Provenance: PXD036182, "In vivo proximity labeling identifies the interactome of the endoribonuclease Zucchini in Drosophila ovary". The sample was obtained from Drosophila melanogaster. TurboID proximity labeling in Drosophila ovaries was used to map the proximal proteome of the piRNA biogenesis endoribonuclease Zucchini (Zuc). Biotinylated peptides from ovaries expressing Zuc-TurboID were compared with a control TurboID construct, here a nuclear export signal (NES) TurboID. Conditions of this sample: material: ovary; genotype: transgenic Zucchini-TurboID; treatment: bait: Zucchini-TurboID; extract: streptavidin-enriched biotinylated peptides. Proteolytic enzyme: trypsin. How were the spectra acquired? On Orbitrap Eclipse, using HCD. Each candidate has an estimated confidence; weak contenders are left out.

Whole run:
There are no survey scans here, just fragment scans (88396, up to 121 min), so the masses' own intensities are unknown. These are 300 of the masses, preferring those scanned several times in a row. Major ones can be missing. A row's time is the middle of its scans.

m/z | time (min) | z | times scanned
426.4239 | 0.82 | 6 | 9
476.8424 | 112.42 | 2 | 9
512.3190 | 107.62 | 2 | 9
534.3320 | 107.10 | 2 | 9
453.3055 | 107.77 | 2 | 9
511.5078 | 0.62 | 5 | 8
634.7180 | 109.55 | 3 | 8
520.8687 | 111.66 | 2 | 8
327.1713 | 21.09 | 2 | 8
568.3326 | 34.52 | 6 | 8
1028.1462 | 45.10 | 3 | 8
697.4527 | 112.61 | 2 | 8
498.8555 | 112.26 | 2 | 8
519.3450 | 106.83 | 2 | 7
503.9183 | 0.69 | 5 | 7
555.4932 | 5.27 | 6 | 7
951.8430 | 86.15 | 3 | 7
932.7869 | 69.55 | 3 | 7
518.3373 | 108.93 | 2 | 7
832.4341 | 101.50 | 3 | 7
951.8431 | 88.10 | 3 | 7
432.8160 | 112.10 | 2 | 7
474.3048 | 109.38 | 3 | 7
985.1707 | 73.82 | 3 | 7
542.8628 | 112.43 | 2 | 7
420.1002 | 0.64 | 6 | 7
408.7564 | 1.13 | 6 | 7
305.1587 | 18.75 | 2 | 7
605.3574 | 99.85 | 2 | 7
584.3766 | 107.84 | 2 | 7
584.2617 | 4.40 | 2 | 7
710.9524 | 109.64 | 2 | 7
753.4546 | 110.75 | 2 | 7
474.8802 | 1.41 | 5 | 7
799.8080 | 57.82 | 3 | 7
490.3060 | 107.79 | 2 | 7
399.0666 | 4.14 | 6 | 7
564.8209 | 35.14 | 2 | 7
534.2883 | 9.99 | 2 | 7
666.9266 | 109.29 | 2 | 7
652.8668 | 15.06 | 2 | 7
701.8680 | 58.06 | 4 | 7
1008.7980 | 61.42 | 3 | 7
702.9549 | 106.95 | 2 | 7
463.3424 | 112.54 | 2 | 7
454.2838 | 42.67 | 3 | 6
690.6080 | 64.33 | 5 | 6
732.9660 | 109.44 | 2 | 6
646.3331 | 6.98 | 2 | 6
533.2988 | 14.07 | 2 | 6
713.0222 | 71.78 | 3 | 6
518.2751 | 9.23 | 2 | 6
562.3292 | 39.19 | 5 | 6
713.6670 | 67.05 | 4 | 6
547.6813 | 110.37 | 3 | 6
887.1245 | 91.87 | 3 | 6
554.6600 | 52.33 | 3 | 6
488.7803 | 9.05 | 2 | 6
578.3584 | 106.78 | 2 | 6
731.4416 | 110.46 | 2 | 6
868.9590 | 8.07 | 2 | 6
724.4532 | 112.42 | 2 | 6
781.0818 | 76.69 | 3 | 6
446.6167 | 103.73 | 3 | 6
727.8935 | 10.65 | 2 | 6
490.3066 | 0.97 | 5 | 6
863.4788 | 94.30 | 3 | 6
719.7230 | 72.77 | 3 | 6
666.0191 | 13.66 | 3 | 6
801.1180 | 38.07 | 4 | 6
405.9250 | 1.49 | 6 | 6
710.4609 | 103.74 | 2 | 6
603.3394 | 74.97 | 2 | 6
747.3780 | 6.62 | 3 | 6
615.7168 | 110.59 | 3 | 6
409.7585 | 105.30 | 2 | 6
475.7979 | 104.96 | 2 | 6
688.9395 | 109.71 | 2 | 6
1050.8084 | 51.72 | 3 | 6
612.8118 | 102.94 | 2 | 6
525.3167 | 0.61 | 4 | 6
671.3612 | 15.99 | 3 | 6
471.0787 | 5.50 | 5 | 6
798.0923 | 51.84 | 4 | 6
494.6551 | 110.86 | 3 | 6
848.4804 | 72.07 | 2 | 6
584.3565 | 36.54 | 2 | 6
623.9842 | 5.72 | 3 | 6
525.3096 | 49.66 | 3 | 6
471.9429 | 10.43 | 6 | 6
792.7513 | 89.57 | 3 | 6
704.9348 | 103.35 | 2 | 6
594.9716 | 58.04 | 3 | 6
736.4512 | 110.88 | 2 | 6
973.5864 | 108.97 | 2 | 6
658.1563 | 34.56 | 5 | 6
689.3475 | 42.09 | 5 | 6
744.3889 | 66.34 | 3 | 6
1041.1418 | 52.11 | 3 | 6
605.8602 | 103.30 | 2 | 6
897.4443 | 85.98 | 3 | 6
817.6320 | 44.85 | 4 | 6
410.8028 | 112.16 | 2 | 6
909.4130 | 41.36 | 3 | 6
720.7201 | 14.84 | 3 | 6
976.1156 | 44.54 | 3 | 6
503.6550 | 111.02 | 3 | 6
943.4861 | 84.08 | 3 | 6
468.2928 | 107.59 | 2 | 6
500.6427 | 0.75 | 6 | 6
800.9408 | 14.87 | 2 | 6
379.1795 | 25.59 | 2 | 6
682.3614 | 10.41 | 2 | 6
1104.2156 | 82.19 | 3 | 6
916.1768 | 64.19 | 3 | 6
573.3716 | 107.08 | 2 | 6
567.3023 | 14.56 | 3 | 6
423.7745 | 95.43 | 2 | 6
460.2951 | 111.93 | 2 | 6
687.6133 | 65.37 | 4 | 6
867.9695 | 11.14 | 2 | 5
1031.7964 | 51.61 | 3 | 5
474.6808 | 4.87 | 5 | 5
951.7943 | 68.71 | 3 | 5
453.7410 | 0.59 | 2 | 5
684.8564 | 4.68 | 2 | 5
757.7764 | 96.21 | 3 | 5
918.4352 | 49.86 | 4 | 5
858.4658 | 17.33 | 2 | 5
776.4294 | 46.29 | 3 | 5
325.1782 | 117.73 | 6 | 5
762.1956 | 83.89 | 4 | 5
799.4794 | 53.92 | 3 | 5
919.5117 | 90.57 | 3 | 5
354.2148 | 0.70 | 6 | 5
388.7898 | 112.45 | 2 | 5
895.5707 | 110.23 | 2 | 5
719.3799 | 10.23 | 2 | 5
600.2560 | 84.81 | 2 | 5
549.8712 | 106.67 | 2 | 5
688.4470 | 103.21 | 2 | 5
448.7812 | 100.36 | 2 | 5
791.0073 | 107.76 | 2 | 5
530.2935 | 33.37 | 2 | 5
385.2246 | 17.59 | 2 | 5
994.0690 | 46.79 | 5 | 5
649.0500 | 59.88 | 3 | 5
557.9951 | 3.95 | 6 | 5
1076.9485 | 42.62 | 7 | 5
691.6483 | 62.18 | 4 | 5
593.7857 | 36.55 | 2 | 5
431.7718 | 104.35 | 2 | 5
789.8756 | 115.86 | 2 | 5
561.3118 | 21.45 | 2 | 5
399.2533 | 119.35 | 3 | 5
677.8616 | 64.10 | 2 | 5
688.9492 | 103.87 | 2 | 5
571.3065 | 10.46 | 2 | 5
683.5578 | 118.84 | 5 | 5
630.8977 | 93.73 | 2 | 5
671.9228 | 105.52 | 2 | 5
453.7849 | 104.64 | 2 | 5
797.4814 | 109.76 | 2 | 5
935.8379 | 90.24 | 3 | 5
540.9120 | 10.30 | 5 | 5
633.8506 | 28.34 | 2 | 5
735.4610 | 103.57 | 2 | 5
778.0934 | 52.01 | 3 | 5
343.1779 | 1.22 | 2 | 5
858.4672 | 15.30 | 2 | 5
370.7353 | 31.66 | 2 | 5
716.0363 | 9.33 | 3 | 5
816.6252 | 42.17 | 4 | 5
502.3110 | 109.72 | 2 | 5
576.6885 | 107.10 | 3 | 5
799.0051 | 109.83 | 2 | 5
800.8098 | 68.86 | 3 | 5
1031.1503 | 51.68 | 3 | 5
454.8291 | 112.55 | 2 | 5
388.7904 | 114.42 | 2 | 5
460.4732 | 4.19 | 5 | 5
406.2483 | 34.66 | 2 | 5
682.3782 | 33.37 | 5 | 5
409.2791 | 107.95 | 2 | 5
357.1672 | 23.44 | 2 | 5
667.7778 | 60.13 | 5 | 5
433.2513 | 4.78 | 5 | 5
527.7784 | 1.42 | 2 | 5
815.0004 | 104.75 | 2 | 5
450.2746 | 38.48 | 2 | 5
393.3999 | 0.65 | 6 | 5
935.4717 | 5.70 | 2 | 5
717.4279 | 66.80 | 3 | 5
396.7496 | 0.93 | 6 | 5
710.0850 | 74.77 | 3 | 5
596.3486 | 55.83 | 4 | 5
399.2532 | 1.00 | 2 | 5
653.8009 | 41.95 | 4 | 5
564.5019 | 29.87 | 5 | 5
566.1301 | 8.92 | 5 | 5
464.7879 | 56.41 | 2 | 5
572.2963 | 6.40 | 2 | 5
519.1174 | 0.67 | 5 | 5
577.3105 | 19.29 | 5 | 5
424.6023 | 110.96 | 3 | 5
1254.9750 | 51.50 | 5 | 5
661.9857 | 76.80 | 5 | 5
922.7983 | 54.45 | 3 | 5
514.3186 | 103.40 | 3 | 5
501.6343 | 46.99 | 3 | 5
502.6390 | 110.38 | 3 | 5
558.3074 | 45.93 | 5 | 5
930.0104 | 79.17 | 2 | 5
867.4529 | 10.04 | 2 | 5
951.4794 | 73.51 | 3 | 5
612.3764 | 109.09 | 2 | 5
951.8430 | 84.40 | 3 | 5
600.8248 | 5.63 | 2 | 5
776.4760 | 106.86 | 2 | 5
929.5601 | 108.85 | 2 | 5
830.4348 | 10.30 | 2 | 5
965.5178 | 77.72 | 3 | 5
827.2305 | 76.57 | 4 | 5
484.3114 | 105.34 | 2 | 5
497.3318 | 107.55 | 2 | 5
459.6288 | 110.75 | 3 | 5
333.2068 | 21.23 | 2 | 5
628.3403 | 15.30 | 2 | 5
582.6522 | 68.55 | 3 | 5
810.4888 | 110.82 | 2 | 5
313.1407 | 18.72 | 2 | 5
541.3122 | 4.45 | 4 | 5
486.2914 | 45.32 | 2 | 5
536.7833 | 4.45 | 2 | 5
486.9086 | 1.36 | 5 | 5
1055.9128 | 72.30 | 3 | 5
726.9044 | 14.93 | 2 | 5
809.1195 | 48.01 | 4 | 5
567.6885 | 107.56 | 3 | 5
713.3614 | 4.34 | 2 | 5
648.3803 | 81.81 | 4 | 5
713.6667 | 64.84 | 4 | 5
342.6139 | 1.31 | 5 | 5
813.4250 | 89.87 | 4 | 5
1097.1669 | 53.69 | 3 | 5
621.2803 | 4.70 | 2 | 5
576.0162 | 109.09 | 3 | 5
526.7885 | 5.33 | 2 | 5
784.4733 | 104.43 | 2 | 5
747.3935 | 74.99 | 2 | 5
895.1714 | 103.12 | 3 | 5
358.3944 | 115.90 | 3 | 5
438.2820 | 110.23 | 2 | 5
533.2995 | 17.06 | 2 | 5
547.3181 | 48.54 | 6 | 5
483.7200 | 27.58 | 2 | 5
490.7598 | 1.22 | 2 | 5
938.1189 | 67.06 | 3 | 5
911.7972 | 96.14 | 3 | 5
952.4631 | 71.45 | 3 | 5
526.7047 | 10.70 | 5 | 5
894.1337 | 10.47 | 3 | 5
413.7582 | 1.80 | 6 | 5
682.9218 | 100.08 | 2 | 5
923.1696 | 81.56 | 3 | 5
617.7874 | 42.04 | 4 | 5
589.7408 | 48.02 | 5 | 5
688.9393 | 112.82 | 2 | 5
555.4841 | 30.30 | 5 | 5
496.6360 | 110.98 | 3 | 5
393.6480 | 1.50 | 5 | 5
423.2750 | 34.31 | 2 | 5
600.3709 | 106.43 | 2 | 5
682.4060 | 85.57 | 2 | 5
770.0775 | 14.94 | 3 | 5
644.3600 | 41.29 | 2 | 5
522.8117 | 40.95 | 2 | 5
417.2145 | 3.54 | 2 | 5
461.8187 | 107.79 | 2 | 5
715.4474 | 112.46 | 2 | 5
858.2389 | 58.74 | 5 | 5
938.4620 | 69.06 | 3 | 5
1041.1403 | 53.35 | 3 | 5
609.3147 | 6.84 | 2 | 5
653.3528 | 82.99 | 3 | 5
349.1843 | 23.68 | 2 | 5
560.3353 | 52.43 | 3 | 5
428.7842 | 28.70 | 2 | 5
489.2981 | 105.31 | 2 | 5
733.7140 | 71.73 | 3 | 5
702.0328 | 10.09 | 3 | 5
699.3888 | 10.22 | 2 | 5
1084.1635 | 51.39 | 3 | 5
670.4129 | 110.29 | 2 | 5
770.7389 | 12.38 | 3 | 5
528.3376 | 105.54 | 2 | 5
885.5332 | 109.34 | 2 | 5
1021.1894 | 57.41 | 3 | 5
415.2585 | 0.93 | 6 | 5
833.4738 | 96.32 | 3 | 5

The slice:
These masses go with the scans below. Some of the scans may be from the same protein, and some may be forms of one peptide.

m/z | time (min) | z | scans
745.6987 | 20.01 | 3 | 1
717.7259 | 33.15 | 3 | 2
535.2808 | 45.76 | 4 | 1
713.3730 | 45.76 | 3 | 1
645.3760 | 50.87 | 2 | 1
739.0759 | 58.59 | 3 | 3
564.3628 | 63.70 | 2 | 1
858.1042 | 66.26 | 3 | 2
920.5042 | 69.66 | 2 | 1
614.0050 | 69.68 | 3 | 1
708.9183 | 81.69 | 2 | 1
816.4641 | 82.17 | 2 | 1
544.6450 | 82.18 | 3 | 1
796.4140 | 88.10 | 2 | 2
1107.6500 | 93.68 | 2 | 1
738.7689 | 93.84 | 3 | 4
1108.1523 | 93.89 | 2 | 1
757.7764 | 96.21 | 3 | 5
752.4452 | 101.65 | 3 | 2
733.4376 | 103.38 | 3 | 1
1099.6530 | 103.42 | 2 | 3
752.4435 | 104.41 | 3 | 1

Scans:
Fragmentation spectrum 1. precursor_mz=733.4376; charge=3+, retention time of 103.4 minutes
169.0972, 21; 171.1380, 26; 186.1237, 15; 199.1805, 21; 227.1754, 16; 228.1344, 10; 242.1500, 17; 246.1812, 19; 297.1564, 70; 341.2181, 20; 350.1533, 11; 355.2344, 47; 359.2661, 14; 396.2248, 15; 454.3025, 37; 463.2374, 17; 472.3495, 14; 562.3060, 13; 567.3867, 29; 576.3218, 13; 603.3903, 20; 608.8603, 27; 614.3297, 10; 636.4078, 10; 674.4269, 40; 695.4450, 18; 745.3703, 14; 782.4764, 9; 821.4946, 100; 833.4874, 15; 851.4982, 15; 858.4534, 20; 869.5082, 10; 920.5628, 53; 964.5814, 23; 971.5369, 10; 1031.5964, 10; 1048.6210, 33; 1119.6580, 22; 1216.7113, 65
Interpreted peaks: 821.49 [y7], 297.16 [int(PAQ)], 1216.71 [y11], 920.56 [y8], 355.23 [b3], 674.43 [y6], 454.30 [b4], 1048.62 [y9], 567.39 [b5], 608.86 [y11++], 964.58 [b9-H2O], 1119.66 [y10], 169.10 [int(PA)], 199.18 [a2], 603.39 [y5], 341.22 [int(LQV)], 246.18 [y2], 695.45 [b6], 242.15 [int(LQ)], 463.24 [int(FAML)], 227.18 [b2], 396.22 [int(PAQV)], 851.50 [b8-H2O], 472.35 [y4], 359.27 [y3], 350.15 [int(FAM)], 1031.60 [y9-NH3], 869.51 [b8], 228.13 [int(QV)], 614.33 [int(PAQVFA)], 782.48 [b7]
First choice: LLQVLQSSLPAQVFAMLIVK
Estimated confidence: 0.99
Alternatives: -

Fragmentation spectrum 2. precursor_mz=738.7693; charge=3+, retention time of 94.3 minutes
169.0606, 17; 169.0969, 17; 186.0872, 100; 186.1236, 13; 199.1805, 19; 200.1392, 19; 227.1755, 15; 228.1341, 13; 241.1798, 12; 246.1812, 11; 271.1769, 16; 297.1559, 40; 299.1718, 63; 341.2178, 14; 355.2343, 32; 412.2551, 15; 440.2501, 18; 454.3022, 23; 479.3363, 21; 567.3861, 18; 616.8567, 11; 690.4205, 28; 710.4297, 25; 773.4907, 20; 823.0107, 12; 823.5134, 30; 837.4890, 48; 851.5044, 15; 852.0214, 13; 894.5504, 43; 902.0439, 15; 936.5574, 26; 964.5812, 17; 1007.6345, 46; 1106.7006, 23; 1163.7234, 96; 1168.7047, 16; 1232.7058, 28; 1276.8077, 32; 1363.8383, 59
Against scan 1, this peptide measures about 16.00 Da heavier. Recurring here: that scan's b2, b3, b4, b5 and y2. Moved by the same mass, divided by the ion's charge: that scan's y6 to 690.42, y7 to 837.49, y8 to 936.56, y11 to 1232.71, y11++ to 616.86.
Interpreted peaks: 299.17 [int(AQV)], 837.49 [y7], 297.16 [int(PAQ)], 355.23 [b3], 1232.71 [y11], 690.42 [y6], 936.56 [y8], 454.30 [b4], 773.49 [y7-CH4SO], 199.18 [a2], 567.39 [b5], 964.58 [b9-H2O], 1168.70 [y11-CH4SO], 227.18 [b2], 851.50 [b8-H2O], 341.22 [int(LQV)], 616.86 [y11++], 246.18 [y2]
First choice: LLQVLQSSLPAQVFAM[Oxidation]LIVK
Estimated confidence: 0.90
Alternatives: -

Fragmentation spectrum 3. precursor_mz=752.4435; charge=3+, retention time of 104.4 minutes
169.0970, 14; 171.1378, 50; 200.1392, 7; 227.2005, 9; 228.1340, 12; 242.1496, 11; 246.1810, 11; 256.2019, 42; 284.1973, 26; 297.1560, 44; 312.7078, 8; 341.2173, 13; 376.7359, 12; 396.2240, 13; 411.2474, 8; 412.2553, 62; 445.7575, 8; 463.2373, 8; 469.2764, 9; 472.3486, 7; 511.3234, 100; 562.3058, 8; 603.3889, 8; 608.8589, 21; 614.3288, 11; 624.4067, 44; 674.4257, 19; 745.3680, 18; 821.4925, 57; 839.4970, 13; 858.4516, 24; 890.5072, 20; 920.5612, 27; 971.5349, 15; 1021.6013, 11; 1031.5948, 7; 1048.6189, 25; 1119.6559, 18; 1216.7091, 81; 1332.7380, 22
Compared with scan 1, the neutral mass is about 57.02 Da heavier. Shared peaks include scan 1's y5, y6, y7, y8, y9, y10, y11 and y11++. Shifted by that mass: that scan's b2 to 284.20, b3 to 412.26, b4 to 511.32, b5 to 624.41, b7 to 839.50.
Interpreted peaks: 511.32 [b4], 1216.71 [y11], 412.26 [b3], 821.49 [y7], 297.16 [int(PAQ)], 624.41 [b5], 256.20 [a2], 920.56 [y8], 284.20 [b2], 1048.62 [y9], 608.86 [y11++], 674.43 [y6], 1119.66 [y10], 169.10 [int(PA)], 396.22 [int(PAQV)], 341.22 [int(LQV)], 839.50 [b7], 228.13 [int(QV)], 246.18 [y2], 242.15 [int(LQ)], 1021.60 [b9-H2O], 614.33 [int(PAQVFA)], 469.28 [int(QVLQ)], 463.24 [int(FAML)], 603.39 [y5], 411.25 [y7++], 1031.59 [y9-NH3], 472.35 [y4], 200.14 [int(QV-CO)]
First choice: [Carbamidomethyl]-LLQVLQSSLPAQVFAMLIVK
Estimated confidence: 0.75
Alternatives: other - 0.25

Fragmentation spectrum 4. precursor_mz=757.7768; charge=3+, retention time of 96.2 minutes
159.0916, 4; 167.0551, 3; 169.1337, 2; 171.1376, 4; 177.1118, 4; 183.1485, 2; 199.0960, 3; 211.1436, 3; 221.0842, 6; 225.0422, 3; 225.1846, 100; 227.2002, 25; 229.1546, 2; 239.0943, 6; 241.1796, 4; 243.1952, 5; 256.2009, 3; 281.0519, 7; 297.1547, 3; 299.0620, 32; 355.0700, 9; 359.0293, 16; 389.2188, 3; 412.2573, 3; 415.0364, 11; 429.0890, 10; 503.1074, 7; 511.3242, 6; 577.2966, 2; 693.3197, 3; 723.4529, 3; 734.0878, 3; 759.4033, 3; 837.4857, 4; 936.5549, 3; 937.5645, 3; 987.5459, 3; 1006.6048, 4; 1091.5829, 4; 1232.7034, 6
Interpreted peaks: 1232.70 [y11], 511.32 [b4], 837.49 [y7], 256.20 [a2], 412.26 [b3], 937.56 [y8 13C], 936.55 [y8], 229.15 [y2-NH3]
First choice: [Carbamidomethyl]-LLQVLQSSLPAQVFAM[Oxidation]LIVK
Estimated confidence: 0.40
Alternatives: other - 0.60

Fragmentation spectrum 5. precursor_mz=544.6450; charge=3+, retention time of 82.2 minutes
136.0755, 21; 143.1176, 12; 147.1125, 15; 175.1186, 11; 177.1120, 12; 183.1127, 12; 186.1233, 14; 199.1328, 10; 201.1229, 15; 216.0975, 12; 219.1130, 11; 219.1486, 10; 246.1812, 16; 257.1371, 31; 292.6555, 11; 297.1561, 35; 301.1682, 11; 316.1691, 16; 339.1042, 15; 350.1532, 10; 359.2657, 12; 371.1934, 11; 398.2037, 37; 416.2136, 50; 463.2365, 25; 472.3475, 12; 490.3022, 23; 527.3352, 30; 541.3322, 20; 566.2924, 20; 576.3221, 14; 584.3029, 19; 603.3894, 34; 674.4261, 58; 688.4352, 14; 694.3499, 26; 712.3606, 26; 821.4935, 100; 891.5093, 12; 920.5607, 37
Relative to scan 1, this peptide measures about 566.38 Da lighter. The peaks in common include that scan's y2, y3, y4, y5, y6, y7 and y8. Moved by the same mass: scan 1's b7 to 216.10 (b2 here).
Interpreted peaks: 821.49 [y7], 674.43 [y6], 416.21 [b4], 398.20 [b4-H2O], 920.56 [y8], 297.16 [int(PAQ)], 603.39 [y5], 712.36 [b7], 694.35 [b7-H2O], 463.24 [int(FAML)], 566.29 [b6-H2O], 584.30 [b6], 246.18 [y2], 316.17 [int(AML)], 147.11 [y1], 201.12 [int(SL)], 183.11 [int(SL-H2O)], 359.27 [y3], 216.10 [b2], 472.35 [y4], 219.11 [int(FA)], 350.15 [int(FAM)]
First choice: QSSLPAQVFAMLIVK
Estimated confidence: 0.99
Alternatives: -

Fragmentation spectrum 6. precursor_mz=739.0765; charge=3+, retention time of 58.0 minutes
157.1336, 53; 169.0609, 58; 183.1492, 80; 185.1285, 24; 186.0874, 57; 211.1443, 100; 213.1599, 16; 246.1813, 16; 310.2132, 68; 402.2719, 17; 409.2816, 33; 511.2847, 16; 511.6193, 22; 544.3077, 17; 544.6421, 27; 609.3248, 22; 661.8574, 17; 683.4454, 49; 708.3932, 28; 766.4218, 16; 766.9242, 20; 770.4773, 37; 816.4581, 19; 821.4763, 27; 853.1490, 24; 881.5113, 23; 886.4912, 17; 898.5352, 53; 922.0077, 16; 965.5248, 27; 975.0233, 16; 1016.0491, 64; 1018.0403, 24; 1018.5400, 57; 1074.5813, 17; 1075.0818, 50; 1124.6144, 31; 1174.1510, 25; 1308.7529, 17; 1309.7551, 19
Interpreted peaks: 1016.05 [y19++], 157.13 [a2], 708.39 [y6], 821.48 [y7], 965.52 [y18++], 185.13 [b2], 609.32 [y5], 886.49 [y16++], 922.01 [y17++]
First choice: AITSAYYRGAVGALLVYDIAK
Estimated confidence: 0.90
Alternatives: -

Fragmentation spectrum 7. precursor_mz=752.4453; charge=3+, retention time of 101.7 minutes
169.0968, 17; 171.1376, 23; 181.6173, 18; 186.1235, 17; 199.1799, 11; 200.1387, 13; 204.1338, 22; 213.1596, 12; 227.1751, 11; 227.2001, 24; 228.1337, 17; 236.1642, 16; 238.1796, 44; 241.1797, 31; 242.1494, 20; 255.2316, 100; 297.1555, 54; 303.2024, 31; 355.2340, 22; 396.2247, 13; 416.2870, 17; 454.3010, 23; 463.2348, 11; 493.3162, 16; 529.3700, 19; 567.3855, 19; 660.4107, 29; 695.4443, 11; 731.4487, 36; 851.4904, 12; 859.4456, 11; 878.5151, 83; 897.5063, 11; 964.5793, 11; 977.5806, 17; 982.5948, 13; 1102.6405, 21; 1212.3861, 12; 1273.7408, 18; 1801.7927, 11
Interpreted peaks: no ion series assigned
First choice: no reliable match

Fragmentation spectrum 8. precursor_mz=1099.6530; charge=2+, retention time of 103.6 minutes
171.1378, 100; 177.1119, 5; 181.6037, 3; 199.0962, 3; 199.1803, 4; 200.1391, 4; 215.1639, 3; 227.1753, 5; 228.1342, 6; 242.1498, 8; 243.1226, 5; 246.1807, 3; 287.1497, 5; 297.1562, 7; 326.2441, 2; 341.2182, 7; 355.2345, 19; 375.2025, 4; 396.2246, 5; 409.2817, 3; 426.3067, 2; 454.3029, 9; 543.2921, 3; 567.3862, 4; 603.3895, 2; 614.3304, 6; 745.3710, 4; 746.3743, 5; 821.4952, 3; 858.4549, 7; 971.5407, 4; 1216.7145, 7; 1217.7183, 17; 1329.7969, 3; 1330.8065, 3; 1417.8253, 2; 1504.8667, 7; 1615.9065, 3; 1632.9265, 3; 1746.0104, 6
The same neutral mass as scan 1, in a different charge state and at about the same time. Shared peaks include scan 1's b2, b3, b4, b5, y2, y5, y7 and y11.
Interpreted peaks: 355.23 [b3], 454.30 [b4], 1216.71 [y11], 227.18 [b2], 199.18 [a2], 567.39 [b5], 246.18 [y2], 1330.81 [y12 13C], 1329.80 [y12], 821.50 [y7], 603.39 [y5], 426.31 [a4]
First choice: LLQVLQSSLPAQVFAMLIVK
Estimated confidence: 0.90
Alternatives: -

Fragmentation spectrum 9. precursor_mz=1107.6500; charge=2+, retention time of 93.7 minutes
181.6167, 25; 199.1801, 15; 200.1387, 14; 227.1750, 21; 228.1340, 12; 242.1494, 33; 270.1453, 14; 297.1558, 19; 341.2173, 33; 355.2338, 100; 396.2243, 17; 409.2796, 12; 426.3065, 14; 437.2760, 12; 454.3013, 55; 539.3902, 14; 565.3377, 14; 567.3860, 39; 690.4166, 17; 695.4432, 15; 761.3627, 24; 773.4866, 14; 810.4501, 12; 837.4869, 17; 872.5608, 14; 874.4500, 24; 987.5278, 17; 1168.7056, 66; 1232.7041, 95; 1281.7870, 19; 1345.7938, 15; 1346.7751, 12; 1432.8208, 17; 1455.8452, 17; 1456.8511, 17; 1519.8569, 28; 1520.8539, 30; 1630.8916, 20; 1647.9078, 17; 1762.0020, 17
Same neutral mass as scan 2, in a different charge state. The peaks in common include that scan's b2, b3, b4, b5, y6, y7 and y11.
Interpreted peaks: 355.23 [b3], 1232.70 [y11], 1168.71 [y11-CH4SO], 454.30 [b4], 567.39 [b5], 341.22 [int(LQV)], 242.15 [int(LQ)], 1520.85 [y14 13C], 1519.86 [y14], 227.18 [b2], 1630.89 [y15-NH3], 1281.79 [y12-CH4SO], 297.16 [int(PAQ)], 1456.85 [y14-CH4SO 13C], 690.42 [y6], 837.49 [y7], 1647.91 [y15], 396.22 [int(PAQV)], 1455.85 [y14-CH4SO], 1432.82 [y13], 199.18 [a2], 1345.79 [y12], 695.44 [b6], 872.56 [y8-CH4SO], 539.39 [a5], 200.14 [int(QV-CO)], 773.49 [y7-CH4SO], 426.31 [a4], 437.28 [b4-NH3], 228.13 [int(QV)]
First choice: LLQVLQSSLPAQVFAM[Oxidation]LIVK
Estimated confidence: 0.99
Alternatives: -

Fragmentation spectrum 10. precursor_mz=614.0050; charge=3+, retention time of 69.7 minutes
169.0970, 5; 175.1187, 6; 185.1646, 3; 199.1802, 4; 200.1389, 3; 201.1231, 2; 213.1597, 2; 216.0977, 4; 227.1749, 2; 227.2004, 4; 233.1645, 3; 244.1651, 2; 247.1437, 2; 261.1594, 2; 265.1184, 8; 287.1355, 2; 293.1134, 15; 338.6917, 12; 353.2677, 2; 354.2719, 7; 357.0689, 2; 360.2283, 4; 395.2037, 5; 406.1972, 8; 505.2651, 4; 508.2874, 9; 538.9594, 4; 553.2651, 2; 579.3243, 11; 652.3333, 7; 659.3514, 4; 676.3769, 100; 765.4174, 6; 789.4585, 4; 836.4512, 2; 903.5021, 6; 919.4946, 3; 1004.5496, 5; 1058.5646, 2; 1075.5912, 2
Interpreted peaks: 676.38 [y6], 293.11 [b2], 338.69 [y6++], 579.32 [y5], 508.29 [y4], 265.12 [a2], 406.20 [b3], 652.33 [b5], 903.50 [y8], 765.42 [b6], 175.12 [y1], 395.20 [y3], 169.10 [int(PA)], 1004.55 [y9], 216.10 [int(TN)], 789.46 [y7], 659.35 [y6-NH3], 505.27 [b4], 360.23 [int(IVF)], 919.49 [b8-H2O], 185.16 [int(IV-CO)], 233.16 [int(FL-CO)], 287.14 [int(ATN)], 247.14 [int(VF)], 1075.59 [y10], 836.45 [b7], 261.16 [int(FL)], 213.16 [int(IV)], 1058.56 [y10-NH3]
First choice: YEIVFLATNIPALGYR
Estimated confidence: 0.99
Alternatives: -

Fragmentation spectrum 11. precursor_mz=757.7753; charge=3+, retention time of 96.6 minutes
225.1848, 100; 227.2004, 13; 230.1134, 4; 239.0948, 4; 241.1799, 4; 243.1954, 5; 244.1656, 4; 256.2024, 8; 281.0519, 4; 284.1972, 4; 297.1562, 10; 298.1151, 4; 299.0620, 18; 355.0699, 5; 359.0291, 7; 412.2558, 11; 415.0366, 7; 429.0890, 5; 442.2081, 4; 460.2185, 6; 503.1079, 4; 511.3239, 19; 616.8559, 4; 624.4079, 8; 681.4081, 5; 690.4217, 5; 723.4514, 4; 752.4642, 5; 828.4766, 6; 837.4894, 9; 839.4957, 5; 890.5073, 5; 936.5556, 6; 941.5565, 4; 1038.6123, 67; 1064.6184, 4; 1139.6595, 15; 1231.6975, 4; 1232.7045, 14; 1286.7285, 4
Compared with scan 2, this peptide measures about 57.02 Da heavier. Recurring here: that scan's y6, y7, y8, y11 and y11++. Shifted by that mass: that scan's b2 to 284.20, b3 to 412.26, b4 to 511.32, b5 to 624.41.
Interpreted peaks: 511.32 [b4], 1232.70 [y11], 412.26 [b3], 297.16 [int(PAQ)], 837.49 [y7], 624.41 [b5], 256.20 [a2], 936.56 [y8], 690.42 [y6], 839.50 [b7], 752.46 [b6], 616.86 [y11++], 1064.62 [y9], 284.20 [b2]
First choice: [Carbamidomethyl]-LLQVLQSSLPAQVFAM[Oxidation]LIVK
Estimated confidence: 0.75
Alternatives: other - 0.25

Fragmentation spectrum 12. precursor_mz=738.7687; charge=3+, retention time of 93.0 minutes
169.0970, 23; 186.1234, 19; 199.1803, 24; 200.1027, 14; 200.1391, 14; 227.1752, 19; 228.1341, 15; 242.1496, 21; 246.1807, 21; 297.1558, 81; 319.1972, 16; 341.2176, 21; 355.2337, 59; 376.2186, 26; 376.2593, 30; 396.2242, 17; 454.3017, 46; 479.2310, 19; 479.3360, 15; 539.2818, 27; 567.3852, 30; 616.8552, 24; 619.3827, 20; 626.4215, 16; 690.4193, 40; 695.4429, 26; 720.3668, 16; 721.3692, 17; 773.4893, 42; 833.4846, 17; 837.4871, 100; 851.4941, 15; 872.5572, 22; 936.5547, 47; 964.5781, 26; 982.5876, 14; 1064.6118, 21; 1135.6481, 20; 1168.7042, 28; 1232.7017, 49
The same neutral mass as scan 9, at another charge. The peaks in common include scan 9's b2, b3, b4, b5, b6, y6, y7 and y11.
Interpreted peaks: 837.49 [y7], 297.16 [int(PAQ)], 355.23 [b3], 1232.70 [y11], 936.55 [y8], 454.30 [b4], 773.49 [y7-CH4SO], 690.42 [y6], 567.39 [b5], 1168.70 [y11-CH4SO], 964.58 [b9-H2O], 695.44 [b6], 616.86 [y11++], 199.18 [a2], 169.10 [int(PA)], 872.56 [y8-CH4SO], 341.22 [int(LQV)], 246.18 [y2], 242.15 [int(LQ)], 1064.61 [y9], 619.38 [y5], 1135.65 [y10], 227.18 [b2], 479.23 [int(FAM[Oxidation]L)], 396.22 [int(PAQV)], 626.42 [y6-CH4SO], 851.49 [b8-H2O], 228.13 [int(QV)], 200.14 [int(QV-CO)], 200.10 [int(AQ)], 982.59 [b9]
First choice: LLQVLQSSLPAQVFAM[Oxidation]LIVK
Estimated confidence: 0.99
Alternatives: -

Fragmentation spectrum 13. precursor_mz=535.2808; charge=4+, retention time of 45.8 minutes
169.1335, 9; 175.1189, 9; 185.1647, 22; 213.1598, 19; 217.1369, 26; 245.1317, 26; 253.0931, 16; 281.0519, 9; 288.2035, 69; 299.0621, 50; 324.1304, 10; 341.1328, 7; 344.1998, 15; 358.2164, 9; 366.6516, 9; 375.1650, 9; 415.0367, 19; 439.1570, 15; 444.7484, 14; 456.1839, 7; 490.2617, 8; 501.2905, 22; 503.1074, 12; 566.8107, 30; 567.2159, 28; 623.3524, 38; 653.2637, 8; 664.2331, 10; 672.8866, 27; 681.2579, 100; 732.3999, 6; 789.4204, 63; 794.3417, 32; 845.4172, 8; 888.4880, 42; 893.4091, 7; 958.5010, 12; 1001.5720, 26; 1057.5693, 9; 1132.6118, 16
Interpreted peaks: 681.26 [b6], 288.20 [y2], 789.42 [y7], 888.49 [y8], 623.35 [y11++], 794.34 [b7], 566.81 [y10++], 567.22 [b5], 672.89 [y12++], 245.13 [int(IM)], 1001.57 [y9], 217.14 [int(IM-CO)], 501.29 [y9++], 185.16 [int(IV-CO)], 213.16 [int(IV)], 1132.61 [y10], 253.09 [b2], 344.20 [int(VIM)], 439.16 [b4], 444.75 [y8++], 664.23 [b6-NH3], 324.13 [b3], 358.22 [int(IML)], 175.12 [y1], 490.26 [y4], 653.26 [a6], 341.13 [b6++], 893.41 [b8], 732.40 [y6]
First choice: DHADQNIVIMLVGNKSDLR
Estimated confidence: 0.99
Alternatives: -

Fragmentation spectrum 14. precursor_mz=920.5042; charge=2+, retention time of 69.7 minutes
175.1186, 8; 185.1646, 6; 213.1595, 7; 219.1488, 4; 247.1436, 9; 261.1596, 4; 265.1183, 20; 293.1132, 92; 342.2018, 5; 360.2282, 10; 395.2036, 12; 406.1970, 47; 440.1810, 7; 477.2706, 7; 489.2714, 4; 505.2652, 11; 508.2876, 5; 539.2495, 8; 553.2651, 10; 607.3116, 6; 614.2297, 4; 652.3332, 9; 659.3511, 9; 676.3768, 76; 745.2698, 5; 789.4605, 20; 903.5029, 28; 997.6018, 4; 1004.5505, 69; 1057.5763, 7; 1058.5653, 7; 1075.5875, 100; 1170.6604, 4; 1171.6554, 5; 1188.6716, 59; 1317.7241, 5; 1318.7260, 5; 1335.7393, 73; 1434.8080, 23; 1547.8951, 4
The same neutral mass as scan 10, in a different charge state and at about the same time. Recurring here: scan 10's y1, y3, y4, y6, y7, y8, y9 and y10.
Interpreted peaks: 1075.59 [y10], 293.11 [b2], 676.38 [y6], 1335.74 [y12], 1004.55 [y9], 1188.67 [y11], 406.20 [b3], 903.50 [y8], 1434.81 [y13], 789.46 [y7], 265.12 [a2], 395.20 [y3], 505.27 [b4], 360.23 [int(IVF)], 652.33 [b5], 247.14 [int(VF)], 659.35 [y6-NH3], 175.12 [y1], 213.16 [int(IV)], 1057.58 [y10-H2O], 1058.57 [y10-NH3], 477.27 [a4], 185.16 [int(IV-CO)], 1318.73 [y12-H2O 13C], 1317.72 [y12-H2O], 342.20 [int(EIV)], 1171.66 [y11-NH3], 508.29 [y4], 1547.90 [y14], 489.27 [int(EIVF)], 261.16 [int(FL)], 219.15 [int(VF-CO)], 1170.66 [y11-H2O]
First choice: YEIVFLATNIPALGYR
Estimated confidence: 0.99
Alternatives: -

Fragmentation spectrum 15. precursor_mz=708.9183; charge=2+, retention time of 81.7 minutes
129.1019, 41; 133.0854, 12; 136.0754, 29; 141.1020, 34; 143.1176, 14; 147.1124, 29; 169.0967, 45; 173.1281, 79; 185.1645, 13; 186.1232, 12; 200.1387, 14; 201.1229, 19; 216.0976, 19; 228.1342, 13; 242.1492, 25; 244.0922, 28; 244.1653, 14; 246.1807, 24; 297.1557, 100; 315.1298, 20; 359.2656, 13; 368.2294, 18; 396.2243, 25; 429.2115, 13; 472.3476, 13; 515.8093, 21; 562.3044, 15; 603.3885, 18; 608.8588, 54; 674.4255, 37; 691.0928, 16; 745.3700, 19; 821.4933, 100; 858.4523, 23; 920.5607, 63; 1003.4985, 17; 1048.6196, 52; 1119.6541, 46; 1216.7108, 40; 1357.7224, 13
Compared with scan 5, this peptide measures about 215.09 Da lighter. Recurring here: that scan's y1, y2, y3, y4, y5, y6, y7 and y8. Moved by the same mass: that scan's b4 to 201.12 (b2 here).
Interpreted peaks: 297.16 [int(PAQ)], 821.49 [y7], 173.13 [a2], 920.56 [y8], 608.86 [y11++], 1048.62 [y9], 1119.65 [y10], 169.10 [int(PA)], 129.10 [y1-H2O], 1216.71 [y11], 674.43 [y6], 141.10 [int(PA-CO)], 147.11 [y1], 396.22 [int(PAQV)], 246.18 [y2], 201.12 [b2], 603.39 [y5], 200.14 [int(QV-CO)], 472.35 [y4], 228.13 [int(QV)], 359.27 [y3]
First choice: SLPAQVFAMLIVK
Estimated confidence: 0.99
Alternatives: -

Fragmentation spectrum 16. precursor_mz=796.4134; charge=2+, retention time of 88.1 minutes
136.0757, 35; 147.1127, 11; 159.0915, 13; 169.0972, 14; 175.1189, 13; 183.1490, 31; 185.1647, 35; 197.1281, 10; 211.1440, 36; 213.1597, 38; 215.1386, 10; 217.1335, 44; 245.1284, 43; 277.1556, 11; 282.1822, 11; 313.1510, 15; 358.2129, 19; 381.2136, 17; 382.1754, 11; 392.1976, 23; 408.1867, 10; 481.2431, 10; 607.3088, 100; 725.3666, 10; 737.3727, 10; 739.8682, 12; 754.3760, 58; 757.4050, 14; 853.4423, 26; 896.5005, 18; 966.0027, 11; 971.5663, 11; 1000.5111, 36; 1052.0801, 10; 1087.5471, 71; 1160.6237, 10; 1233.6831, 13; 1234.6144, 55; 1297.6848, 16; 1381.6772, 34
Interpreted peaks: 607.31 [y5], 1087.55 [y9], 754.38 [y6], 1234.61 [y10], 217.13 [int(PF-CO)], 245.13 [int(PF)], 1000.51 [y8], 211.14 [b2], 1381.68 [y11], 183.15 [a2], 853.44 [y7], 392.20 [int(PFF)], 358.21 [b3], 381.21 [y3], 739.87 [y12++], 147.11 [y1], 382.18 [int(FFS)], 277.16 [y2-NH3], 481.24 [int(FSFV)], 725.37 [int(PFFSFV)]
First choice: LPFFSFVFPESFK
Estimated confidence: 0.99
Alternatives: -

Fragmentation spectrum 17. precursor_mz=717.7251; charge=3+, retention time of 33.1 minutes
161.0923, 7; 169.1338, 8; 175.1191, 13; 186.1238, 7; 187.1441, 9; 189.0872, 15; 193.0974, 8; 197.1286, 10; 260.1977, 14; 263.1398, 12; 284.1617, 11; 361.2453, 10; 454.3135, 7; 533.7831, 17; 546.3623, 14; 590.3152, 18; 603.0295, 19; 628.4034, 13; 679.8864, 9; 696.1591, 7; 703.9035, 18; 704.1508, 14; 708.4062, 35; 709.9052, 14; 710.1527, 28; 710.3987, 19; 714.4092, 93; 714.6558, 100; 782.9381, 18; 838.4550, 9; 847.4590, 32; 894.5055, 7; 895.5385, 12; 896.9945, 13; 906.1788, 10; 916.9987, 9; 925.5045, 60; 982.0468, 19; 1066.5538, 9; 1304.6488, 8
Interpreted peaks: 925.50 [y17++], 847.46 [y15++], 982.05 [y18++], 782.94 [y14++], 189.09 [b2], 546.36 [y5], 260.20 [y2], 896.99 [y16++], 284.16 [b3-H2O], 361.25 [y3], 838.46 [y15-H2O++], 917.00 [y17-NH3++], 161.09 [a2]
First choice: STIGVEFATRSIEVDGKTIK
Estimated confidence: 0.90
Alternatives: -

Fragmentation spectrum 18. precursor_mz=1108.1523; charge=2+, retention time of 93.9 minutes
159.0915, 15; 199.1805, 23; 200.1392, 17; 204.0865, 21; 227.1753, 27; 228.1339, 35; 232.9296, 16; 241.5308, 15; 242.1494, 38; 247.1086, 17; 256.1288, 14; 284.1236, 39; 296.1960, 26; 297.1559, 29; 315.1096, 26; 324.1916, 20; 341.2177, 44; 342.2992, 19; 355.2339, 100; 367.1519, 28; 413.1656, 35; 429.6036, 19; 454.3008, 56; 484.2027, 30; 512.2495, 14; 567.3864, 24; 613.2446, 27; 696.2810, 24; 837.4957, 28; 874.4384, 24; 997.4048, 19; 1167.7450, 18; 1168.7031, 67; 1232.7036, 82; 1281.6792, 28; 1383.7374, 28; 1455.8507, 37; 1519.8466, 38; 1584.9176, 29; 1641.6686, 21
Interpreted peaks: 355.23 [b3], 1232.70 [y11], 1168.70 [y11-CH4SO], 454.30 [b4], 341.22 [int(LQV)], 1519.85 [y14], 1455.85 [y14-CH4SO], 297.16 [int(PAQ)], 837.50 [y7], 227.18 [b2], 567.39 [b5], 199.18 [a2]
First choice: LLQVLQSSLPAQVFAM[Oxidation]LIVK via the M+1 peak
Estimated confidence: 0.90
Alternatives: -

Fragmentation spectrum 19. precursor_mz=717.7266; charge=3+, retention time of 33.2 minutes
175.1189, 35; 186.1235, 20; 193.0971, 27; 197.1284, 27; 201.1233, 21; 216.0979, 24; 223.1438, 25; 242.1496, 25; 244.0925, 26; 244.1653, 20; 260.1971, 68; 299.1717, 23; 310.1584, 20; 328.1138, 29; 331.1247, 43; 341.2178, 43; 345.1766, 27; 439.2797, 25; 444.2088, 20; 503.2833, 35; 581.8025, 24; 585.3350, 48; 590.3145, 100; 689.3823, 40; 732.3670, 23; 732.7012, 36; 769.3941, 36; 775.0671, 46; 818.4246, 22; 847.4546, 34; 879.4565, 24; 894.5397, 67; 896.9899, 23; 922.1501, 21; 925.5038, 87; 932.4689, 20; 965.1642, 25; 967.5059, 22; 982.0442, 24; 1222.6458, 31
The same precursor as scan 17 and at about the same time. The peaks in common include scan 17's y2, y15++, y16++, y17++ and y18++.
Interpreted peaks: 925.50 [y17++], 260.20 [y2], 847.45 [y15++], 982.04 [y18++], 896.99 [y16++]
First choice: STIGVEFATRSIEVDGKTIK
Estimated confidence: 0.90
Alternatives: -

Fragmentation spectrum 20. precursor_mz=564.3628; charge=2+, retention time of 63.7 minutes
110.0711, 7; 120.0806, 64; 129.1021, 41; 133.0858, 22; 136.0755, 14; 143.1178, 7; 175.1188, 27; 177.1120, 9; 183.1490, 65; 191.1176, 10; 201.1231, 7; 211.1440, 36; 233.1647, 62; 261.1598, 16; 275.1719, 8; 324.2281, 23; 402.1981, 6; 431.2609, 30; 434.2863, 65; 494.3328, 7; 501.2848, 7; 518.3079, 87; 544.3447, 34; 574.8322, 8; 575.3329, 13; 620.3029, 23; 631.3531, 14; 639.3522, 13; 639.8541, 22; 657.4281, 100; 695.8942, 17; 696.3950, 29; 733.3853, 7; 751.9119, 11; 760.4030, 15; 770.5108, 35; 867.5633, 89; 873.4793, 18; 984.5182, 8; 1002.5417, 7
Interpreted peaks: 657.43 [y7], 867.56 [y9], 434.29 [y9++], 183.15 [int(LP-CO)], 120.08 [Imm-F], 233.16 [a2], 129.10 [y1-H2O], 211.14 [int(LP)], 770.51 [y8], 544.34 [y6], 431.26 [y5], 324.23 [int(LPI)], 261.16 [b2], 275.17 [y3], 494.33 [int(PILLG)], 201.12 [y2-NH3]
First choice: FLPILLGVGAK
Estimated confidence: 0.99
Alternatives: -

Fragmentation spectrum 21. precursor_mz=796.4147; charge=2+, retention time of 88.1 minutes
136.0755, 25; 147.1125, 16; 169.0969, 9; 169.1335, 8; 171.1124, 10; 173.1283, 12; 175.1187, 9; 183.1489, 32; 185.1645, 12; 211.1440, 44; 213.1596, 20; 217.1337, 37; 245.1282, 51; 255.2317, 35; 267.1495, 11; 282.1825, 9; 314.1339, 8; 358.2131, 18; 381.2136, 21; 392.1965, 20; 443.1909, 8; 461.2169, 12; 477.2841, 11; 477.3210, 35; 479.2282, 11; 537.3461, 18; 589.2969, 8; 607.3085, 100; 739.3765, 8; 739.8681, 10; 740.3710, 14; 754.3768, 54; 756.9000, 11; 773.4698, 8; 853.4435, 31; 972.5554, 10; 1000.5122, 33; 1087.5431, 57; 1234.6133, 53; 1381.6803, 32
The same precursor as scan 16 and at about the same time. Shared peaks include that scan's y5, y6, y7, y8, y9, y10, y11 and y12++.
Interpreted peaks: 607.31 [y5], 1087.54 [y9], 754.38 [y6], 1234.61 [y10], 245.13 [int(PF)], 211.14 [b2], 217.13 [int(PF-CO)], 1000.51 [y8], 183.15 [a2], 1381.68 [y11], 853.44 [y7], 381.21 [y3], 392.20 [int(PFF)], 358.21 [b3], 147.11 [y1], 740.37 [y12++ 13C], 479.23 [int(PFFS)], 739.87 [y12++], 589.30 [y5-H2O], 314.13 [int(PES)], 739.38 [b6]
First choice: LPFFSFVFPESFK
Estimated confidence: 0.99
Alternatives: -

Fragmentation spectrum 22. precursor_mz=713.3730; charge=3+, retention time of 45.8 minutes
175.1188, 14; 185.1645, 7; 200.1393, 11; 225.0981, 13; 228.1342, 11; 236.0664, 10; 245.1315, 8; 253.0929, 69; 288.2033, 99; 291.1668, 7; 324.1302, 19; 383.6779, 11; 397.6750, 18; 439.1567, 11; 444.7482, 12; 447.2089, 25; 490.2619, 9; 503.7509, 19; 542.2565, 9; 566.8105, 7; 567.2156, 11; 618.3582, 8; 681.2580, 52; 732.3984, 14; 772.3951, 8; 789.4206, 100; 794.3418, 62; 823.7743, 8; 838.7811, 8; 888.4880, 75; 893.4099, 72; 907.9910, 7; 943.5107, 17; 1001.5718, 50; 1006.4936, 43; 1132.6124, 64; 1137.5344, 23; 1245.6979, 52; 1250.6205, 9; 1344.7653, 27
Same neutral mass as scan 13, in a different charge state and at about the same time. Recurring here: scan 13's y4, y6, y7, y8, y8++, y9, y10 and y10++.
Interpreted peaks: 789.42 [y7], 288.20 [y2], 888.49 [y8], 893.41 [b8], 253.09 [b2], 1132.61 [y10], 794.34 [b7], 681.26 [b6], 1245.70 [y11], 1001.57 [y9], 1006.49 [b9], 1344.77 [y12], 447.21 [b8++], 1137.53 [b10], 503.75 [b9++], 324.13 [b3], 397.68 [b7++], 943.51 [y17++], 175.12 [y1], 732.40 [y6], 225.10 [a2], 444.75 [y8++], 439.16 [b4], 567.22 [b5], 228.13 [int(NI)], 200.14 [int(NI-CO)], 490.26 [y4], 1250.62 [b11], 618.36 [y5], 772.40 [y7-NH3], 245.13 [int(IM)], 566.81 [y10++], 907.99 [y16++]
First choice: DHADQNIVIMLVGNKSDLR
Estimated confidence: 0.99
Alternatives: -

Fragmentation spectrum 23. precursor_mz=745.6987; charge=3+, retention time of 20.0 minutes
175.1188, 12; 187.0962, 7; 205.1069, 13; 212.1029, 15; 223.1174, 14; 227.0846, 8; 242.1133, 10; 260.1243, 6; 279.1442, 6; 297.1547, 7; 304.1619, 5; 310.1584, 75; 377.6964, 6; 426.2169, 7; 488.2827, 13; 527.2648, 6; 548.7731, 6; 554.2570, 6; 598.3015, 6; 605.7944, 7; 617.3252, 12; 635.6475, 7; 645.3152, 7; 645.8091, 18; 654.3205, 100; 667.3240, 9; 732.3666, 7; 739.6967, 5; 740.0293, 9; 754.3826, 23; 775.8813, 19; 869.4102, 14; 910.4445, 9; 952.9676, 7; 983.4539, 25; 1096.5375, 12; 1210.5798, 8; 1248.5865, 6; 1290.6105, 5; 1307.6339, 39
Interpreted peaks: 654.32 [y11++], 1307.63 [y11], 983.45 [y8], 754.38 [y6], 775.88 [y14++], 645.81 [y11-NH3++], 212.10 [int(PN)], 869.41 [y7], 488.28 [y4], 617.33 [y5], 175.12 [y1], 1096.54 [y9], 242.11 [b3-H2O], 667.32 [b5-H2O], 740.03 [precursor-NH3+++], 910.44 [b8-H2O], 1210.58 [y10], 426.22 [int(AK[Biotin])], 605.79 [y10++], 645.32 [y11-H2O++], 952.97 [y15++], 732.37 [y13++], 554.26 [int(PNLND)], 598.30 [int(K[Biotin]SGV)], 260.12 [b3], 377.70 [y6++], 548.77 [y9++], 527.26 [int(TAK[Biotin])], 304.16 [y2], 739.70 [precursor-H2O+++], 1290.61 [y11-NH3]
First choice: TGTAK[Biotin]SGVPNLNDHEAIER
Estimated confidence: 0.90
Alternatives: -

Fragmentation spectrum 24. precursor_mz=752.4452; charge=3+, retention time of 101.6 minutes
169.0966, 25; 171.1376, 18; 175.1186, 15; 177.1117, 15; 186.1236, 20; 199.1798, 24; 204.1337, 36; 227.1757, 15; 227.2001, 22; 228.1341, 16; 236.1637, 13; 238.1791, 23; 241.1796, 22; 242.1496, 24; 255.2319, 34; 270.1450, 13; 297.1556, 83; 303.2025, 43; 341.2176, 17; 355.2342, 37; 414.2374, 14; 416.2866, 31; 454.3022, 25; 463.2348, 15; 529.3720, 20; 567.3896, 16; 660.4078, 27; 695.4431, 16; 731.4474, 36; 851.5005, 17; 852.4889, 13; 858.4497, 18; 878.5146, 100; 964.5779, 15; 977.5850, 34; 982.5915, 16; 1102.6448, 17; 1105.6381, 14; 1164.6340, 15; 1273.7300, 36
Interpreted peaks: no ion series assigned
First choice: not identified

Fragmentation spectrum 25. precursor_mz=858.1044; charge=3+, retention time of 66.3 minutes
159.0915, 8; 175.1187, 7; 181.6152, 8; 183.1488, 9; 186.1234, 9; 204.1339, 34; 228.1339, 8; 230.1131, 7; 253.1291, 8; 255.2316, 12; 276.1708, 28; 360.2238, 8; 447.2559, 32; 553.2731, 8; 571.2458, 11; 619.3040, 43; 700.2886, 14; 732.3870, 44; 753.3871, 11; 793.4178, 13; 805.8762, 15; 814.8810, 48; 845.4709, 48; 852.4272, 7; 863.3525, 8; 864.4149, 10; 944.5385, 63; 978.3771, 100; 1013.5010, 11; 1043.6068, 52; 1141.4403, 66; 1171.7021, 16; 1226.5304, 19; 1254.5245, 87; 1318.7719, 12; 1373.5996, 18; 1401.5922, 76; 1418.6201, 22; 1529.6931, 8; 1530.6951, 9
Interpreted peaks: 978.38 [b8], 1254.52 [b10], 1401.59 [b11], 1141.44 [b9], 944.54 [y10], 1043.61 [y11], 845.47 [y9], 814.88 [b13++], 732.39 [y8], 619.30 [y7], 204.13 [y2], 447.26 [y5], 276.17 [int(FK)], 1226.53 [a10], 1373.60 [a11], 1171.70 [y12], 805.88 [b13-H2O++], 700.29 [b6], 1318.77 [y13], 571.25 [b5], 864.41 [b14++], 186.12 [y2-H2O], 1530.70 [b12 13C], 360.22 [y4], 863.35 [b7], 1529.69 [b12], 852.43 [precursor-NH3+++]
First choice: [Acetyl]-GAREDEYDYLFKVVLIGDSGVGK
Estimated confidence: 0.99
Alternatives: -

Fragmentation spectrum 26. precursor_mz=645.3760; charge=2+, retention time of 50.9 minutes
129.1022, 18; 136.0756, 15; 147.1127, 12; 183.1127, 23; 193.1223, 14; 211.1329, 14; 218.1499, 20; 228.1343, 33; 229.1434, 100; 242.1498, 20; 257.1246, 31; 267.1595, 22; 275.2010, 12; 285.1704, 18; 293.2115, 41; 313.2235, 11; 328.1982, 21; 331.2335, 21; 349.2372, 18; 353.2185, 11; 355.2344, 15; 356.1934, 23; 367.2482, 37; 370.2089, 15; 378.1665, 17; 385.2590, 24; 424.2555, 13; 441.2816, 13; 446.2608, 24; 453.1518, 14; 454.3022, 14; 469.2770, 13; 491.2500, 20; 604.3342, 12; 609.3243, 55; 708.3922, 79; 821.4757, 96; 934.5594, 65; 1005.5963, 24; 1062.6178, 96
Relative to scan 6, this peptide measures about 925.47 Da lighter. Recurring here: that scan's y5, y6 and y7.
Interpreted peaks: 821.48 [y7], 1062.62 [y10], 708.39 [y6], 934.56 [y8], 609.32 [y5], 228.13 [b3], 1005.60 [y9], 446.26 [y4], 356.19 [b5], 328.20 [a5], 331.23 [y3], 491.25 [int(LVYD)], 218.15 [y2], 242.15 [int(GAL)], 129.10 [y1-H2O], 378.17 [int(VYD)], 136.08 [Imm-Y], 355.23 [int(GALL)], 469.28 [b6], 441.28 [a6], 147.11 [y1], 313.22 [y3-H2O]
First choice: GAVGALLVYDIAK
Estimated confidence: 0.99
Alternatives: -

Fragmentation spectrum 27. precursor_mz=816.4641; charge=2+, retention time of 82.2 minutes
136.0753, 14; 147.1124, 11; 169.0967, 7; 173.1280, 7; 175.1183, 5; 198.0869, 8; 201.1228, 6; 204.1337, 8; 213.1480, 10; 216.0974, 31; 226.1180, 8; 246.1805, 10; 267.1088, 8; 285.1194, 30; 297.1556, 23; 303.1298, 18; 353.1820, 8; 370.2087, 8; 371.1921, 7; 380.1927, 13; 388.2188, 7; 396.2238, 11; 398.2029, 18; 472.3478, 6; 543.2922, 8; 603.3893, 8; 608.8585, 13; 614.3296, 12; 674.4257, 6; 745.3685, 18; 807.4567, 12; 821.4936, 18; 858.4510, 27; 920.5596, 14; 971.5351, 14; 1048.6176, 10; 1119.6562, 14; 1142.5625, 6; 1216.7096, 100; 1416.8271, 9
Same neutral mass as scan 5, at another charge and at about the same time. The peaks in common include scan 5's b2, y1, y2, y4, y5, y6, y7 and y8.
Interpreted peaks: 1216.71 [y11], 216.10 [b2], 285.12 [b3-H2O], 297.16 [int(PAQ)], 303.13 [b3], 821.49 [y7], 398.20 [b4-H2O], 920.56 [y8], 1119.66 [y10], 608.86 [y11++], 614.33 [int(PAQVFA)], 807.46 [precursor-H2O++], 147.11 [y1], 396.22 [int(PAQV)], 1048.62 [y9], 246.18 [y2], 1416.83 [y13], 543.29 [int(PAQVF)], 603.39 [y5], 198.09 [b2-H2O], 173.13 [int(SL-CO)], 169.10 [int(PA)], 674.43 [y6], 472.35 [y4], 201.12 [int(SL)], 1142.56 [b11-H2O]
First choice: QSSLPAQVFAMLIVK
Estimated confidence: 0.99
Alternatives: -

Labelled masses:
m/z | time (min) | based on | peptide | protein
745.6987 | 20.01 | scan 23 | TGTAK[Biotin]SGVPNLNDHEAIER | Tom20
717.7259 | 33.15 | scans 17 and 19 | STIGVEFATRSIEVDGKTIK | Rab11
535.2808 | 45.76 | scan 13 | DHADQNIVIMLVGNKSDLR | Rab11
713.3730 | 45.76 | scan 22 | DHADQNIVIMLVGNKSDLR | Rab11
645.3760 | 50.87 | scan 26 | GAVGALLVYDIAK | Rab11
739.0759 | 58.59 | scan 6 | AITSAYYRGAVGALLVYDIAK | Rab11
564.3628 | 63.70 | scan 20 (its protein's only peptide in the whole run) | FLPILLGVGAK | Osi6 (rests on one peptide)
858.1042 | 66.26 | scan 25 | [Acetyl]-GAREDEYDYLFKVVLIGDSGVGK | Rab11
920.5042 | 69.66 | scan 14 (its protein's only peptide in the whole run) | YEIVFLATNIPALGYR | LManII (rests on one peptide)
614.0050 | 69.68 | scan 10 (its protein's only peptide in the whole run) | YEIVFLATNIPALGYR | LManII (rests on one peptide)
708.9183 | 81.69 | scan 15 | SLPAQVFAMLIVK | Tom20
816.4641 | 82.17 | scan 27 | QSSLPAQVFAMLIVK | Tom20
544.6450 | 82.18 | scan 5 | QSSLPAQVFAMLIVK | Tom20
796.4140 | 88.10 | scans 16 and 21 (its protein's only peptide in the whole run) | LPFFSFVFPESFK | SD01790p (Q95TI3) (rests on one peptide)
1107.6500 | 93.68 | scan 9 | LLQVLQSSLPAQVFAM[Oxidation]LIVK | Tom20
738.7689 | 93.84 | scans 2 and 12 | LLQVLQSSLPAQVFAM[Oxidation]LIVK | Tom20
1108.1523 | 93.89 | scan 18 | LLQVLQSSLPAQVFAM[Oxidation]LIVK via the M+1 peak | Tom20
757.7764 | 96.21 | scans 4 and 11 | [Carbamidomethyl]-LLQVLQSSLPAQVFAM[Oxidation]LIVK (uncertain) | Tom20, if the peptide is right
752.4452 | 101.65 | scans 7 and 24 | unassigned | -
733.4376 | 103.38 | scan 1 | LLQVLQSSLPAQVFAMLIVK | Tom20
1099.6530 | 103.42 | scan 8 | LLQVLQSSLPAQVFAMLIVK | Tom20
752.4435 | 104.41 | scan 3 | [Carbamidomethyl]-LLQVLQSSLPAQVFAMLIVK (uncertain) | Tom20, if the peptide is right

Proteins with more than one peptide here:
- Scans 1, 2, 5, 8, 9, 12, 15, 18, 23 and 27: 4 peptides of LD34461p (Tom20, Q95RF6). These scans cover residues 51-69 and 107-126 of its 171 residues. Scans 3, 4 and 11 may belong here too.
- Scans 6, 13, 17, 19, 22, 25 and 26: 5 peptides of RH21315p (Rab11, Q8IGH2). These scans cover residues 2-24, 42-61, 75-95 and 111-129 of its 214 residues.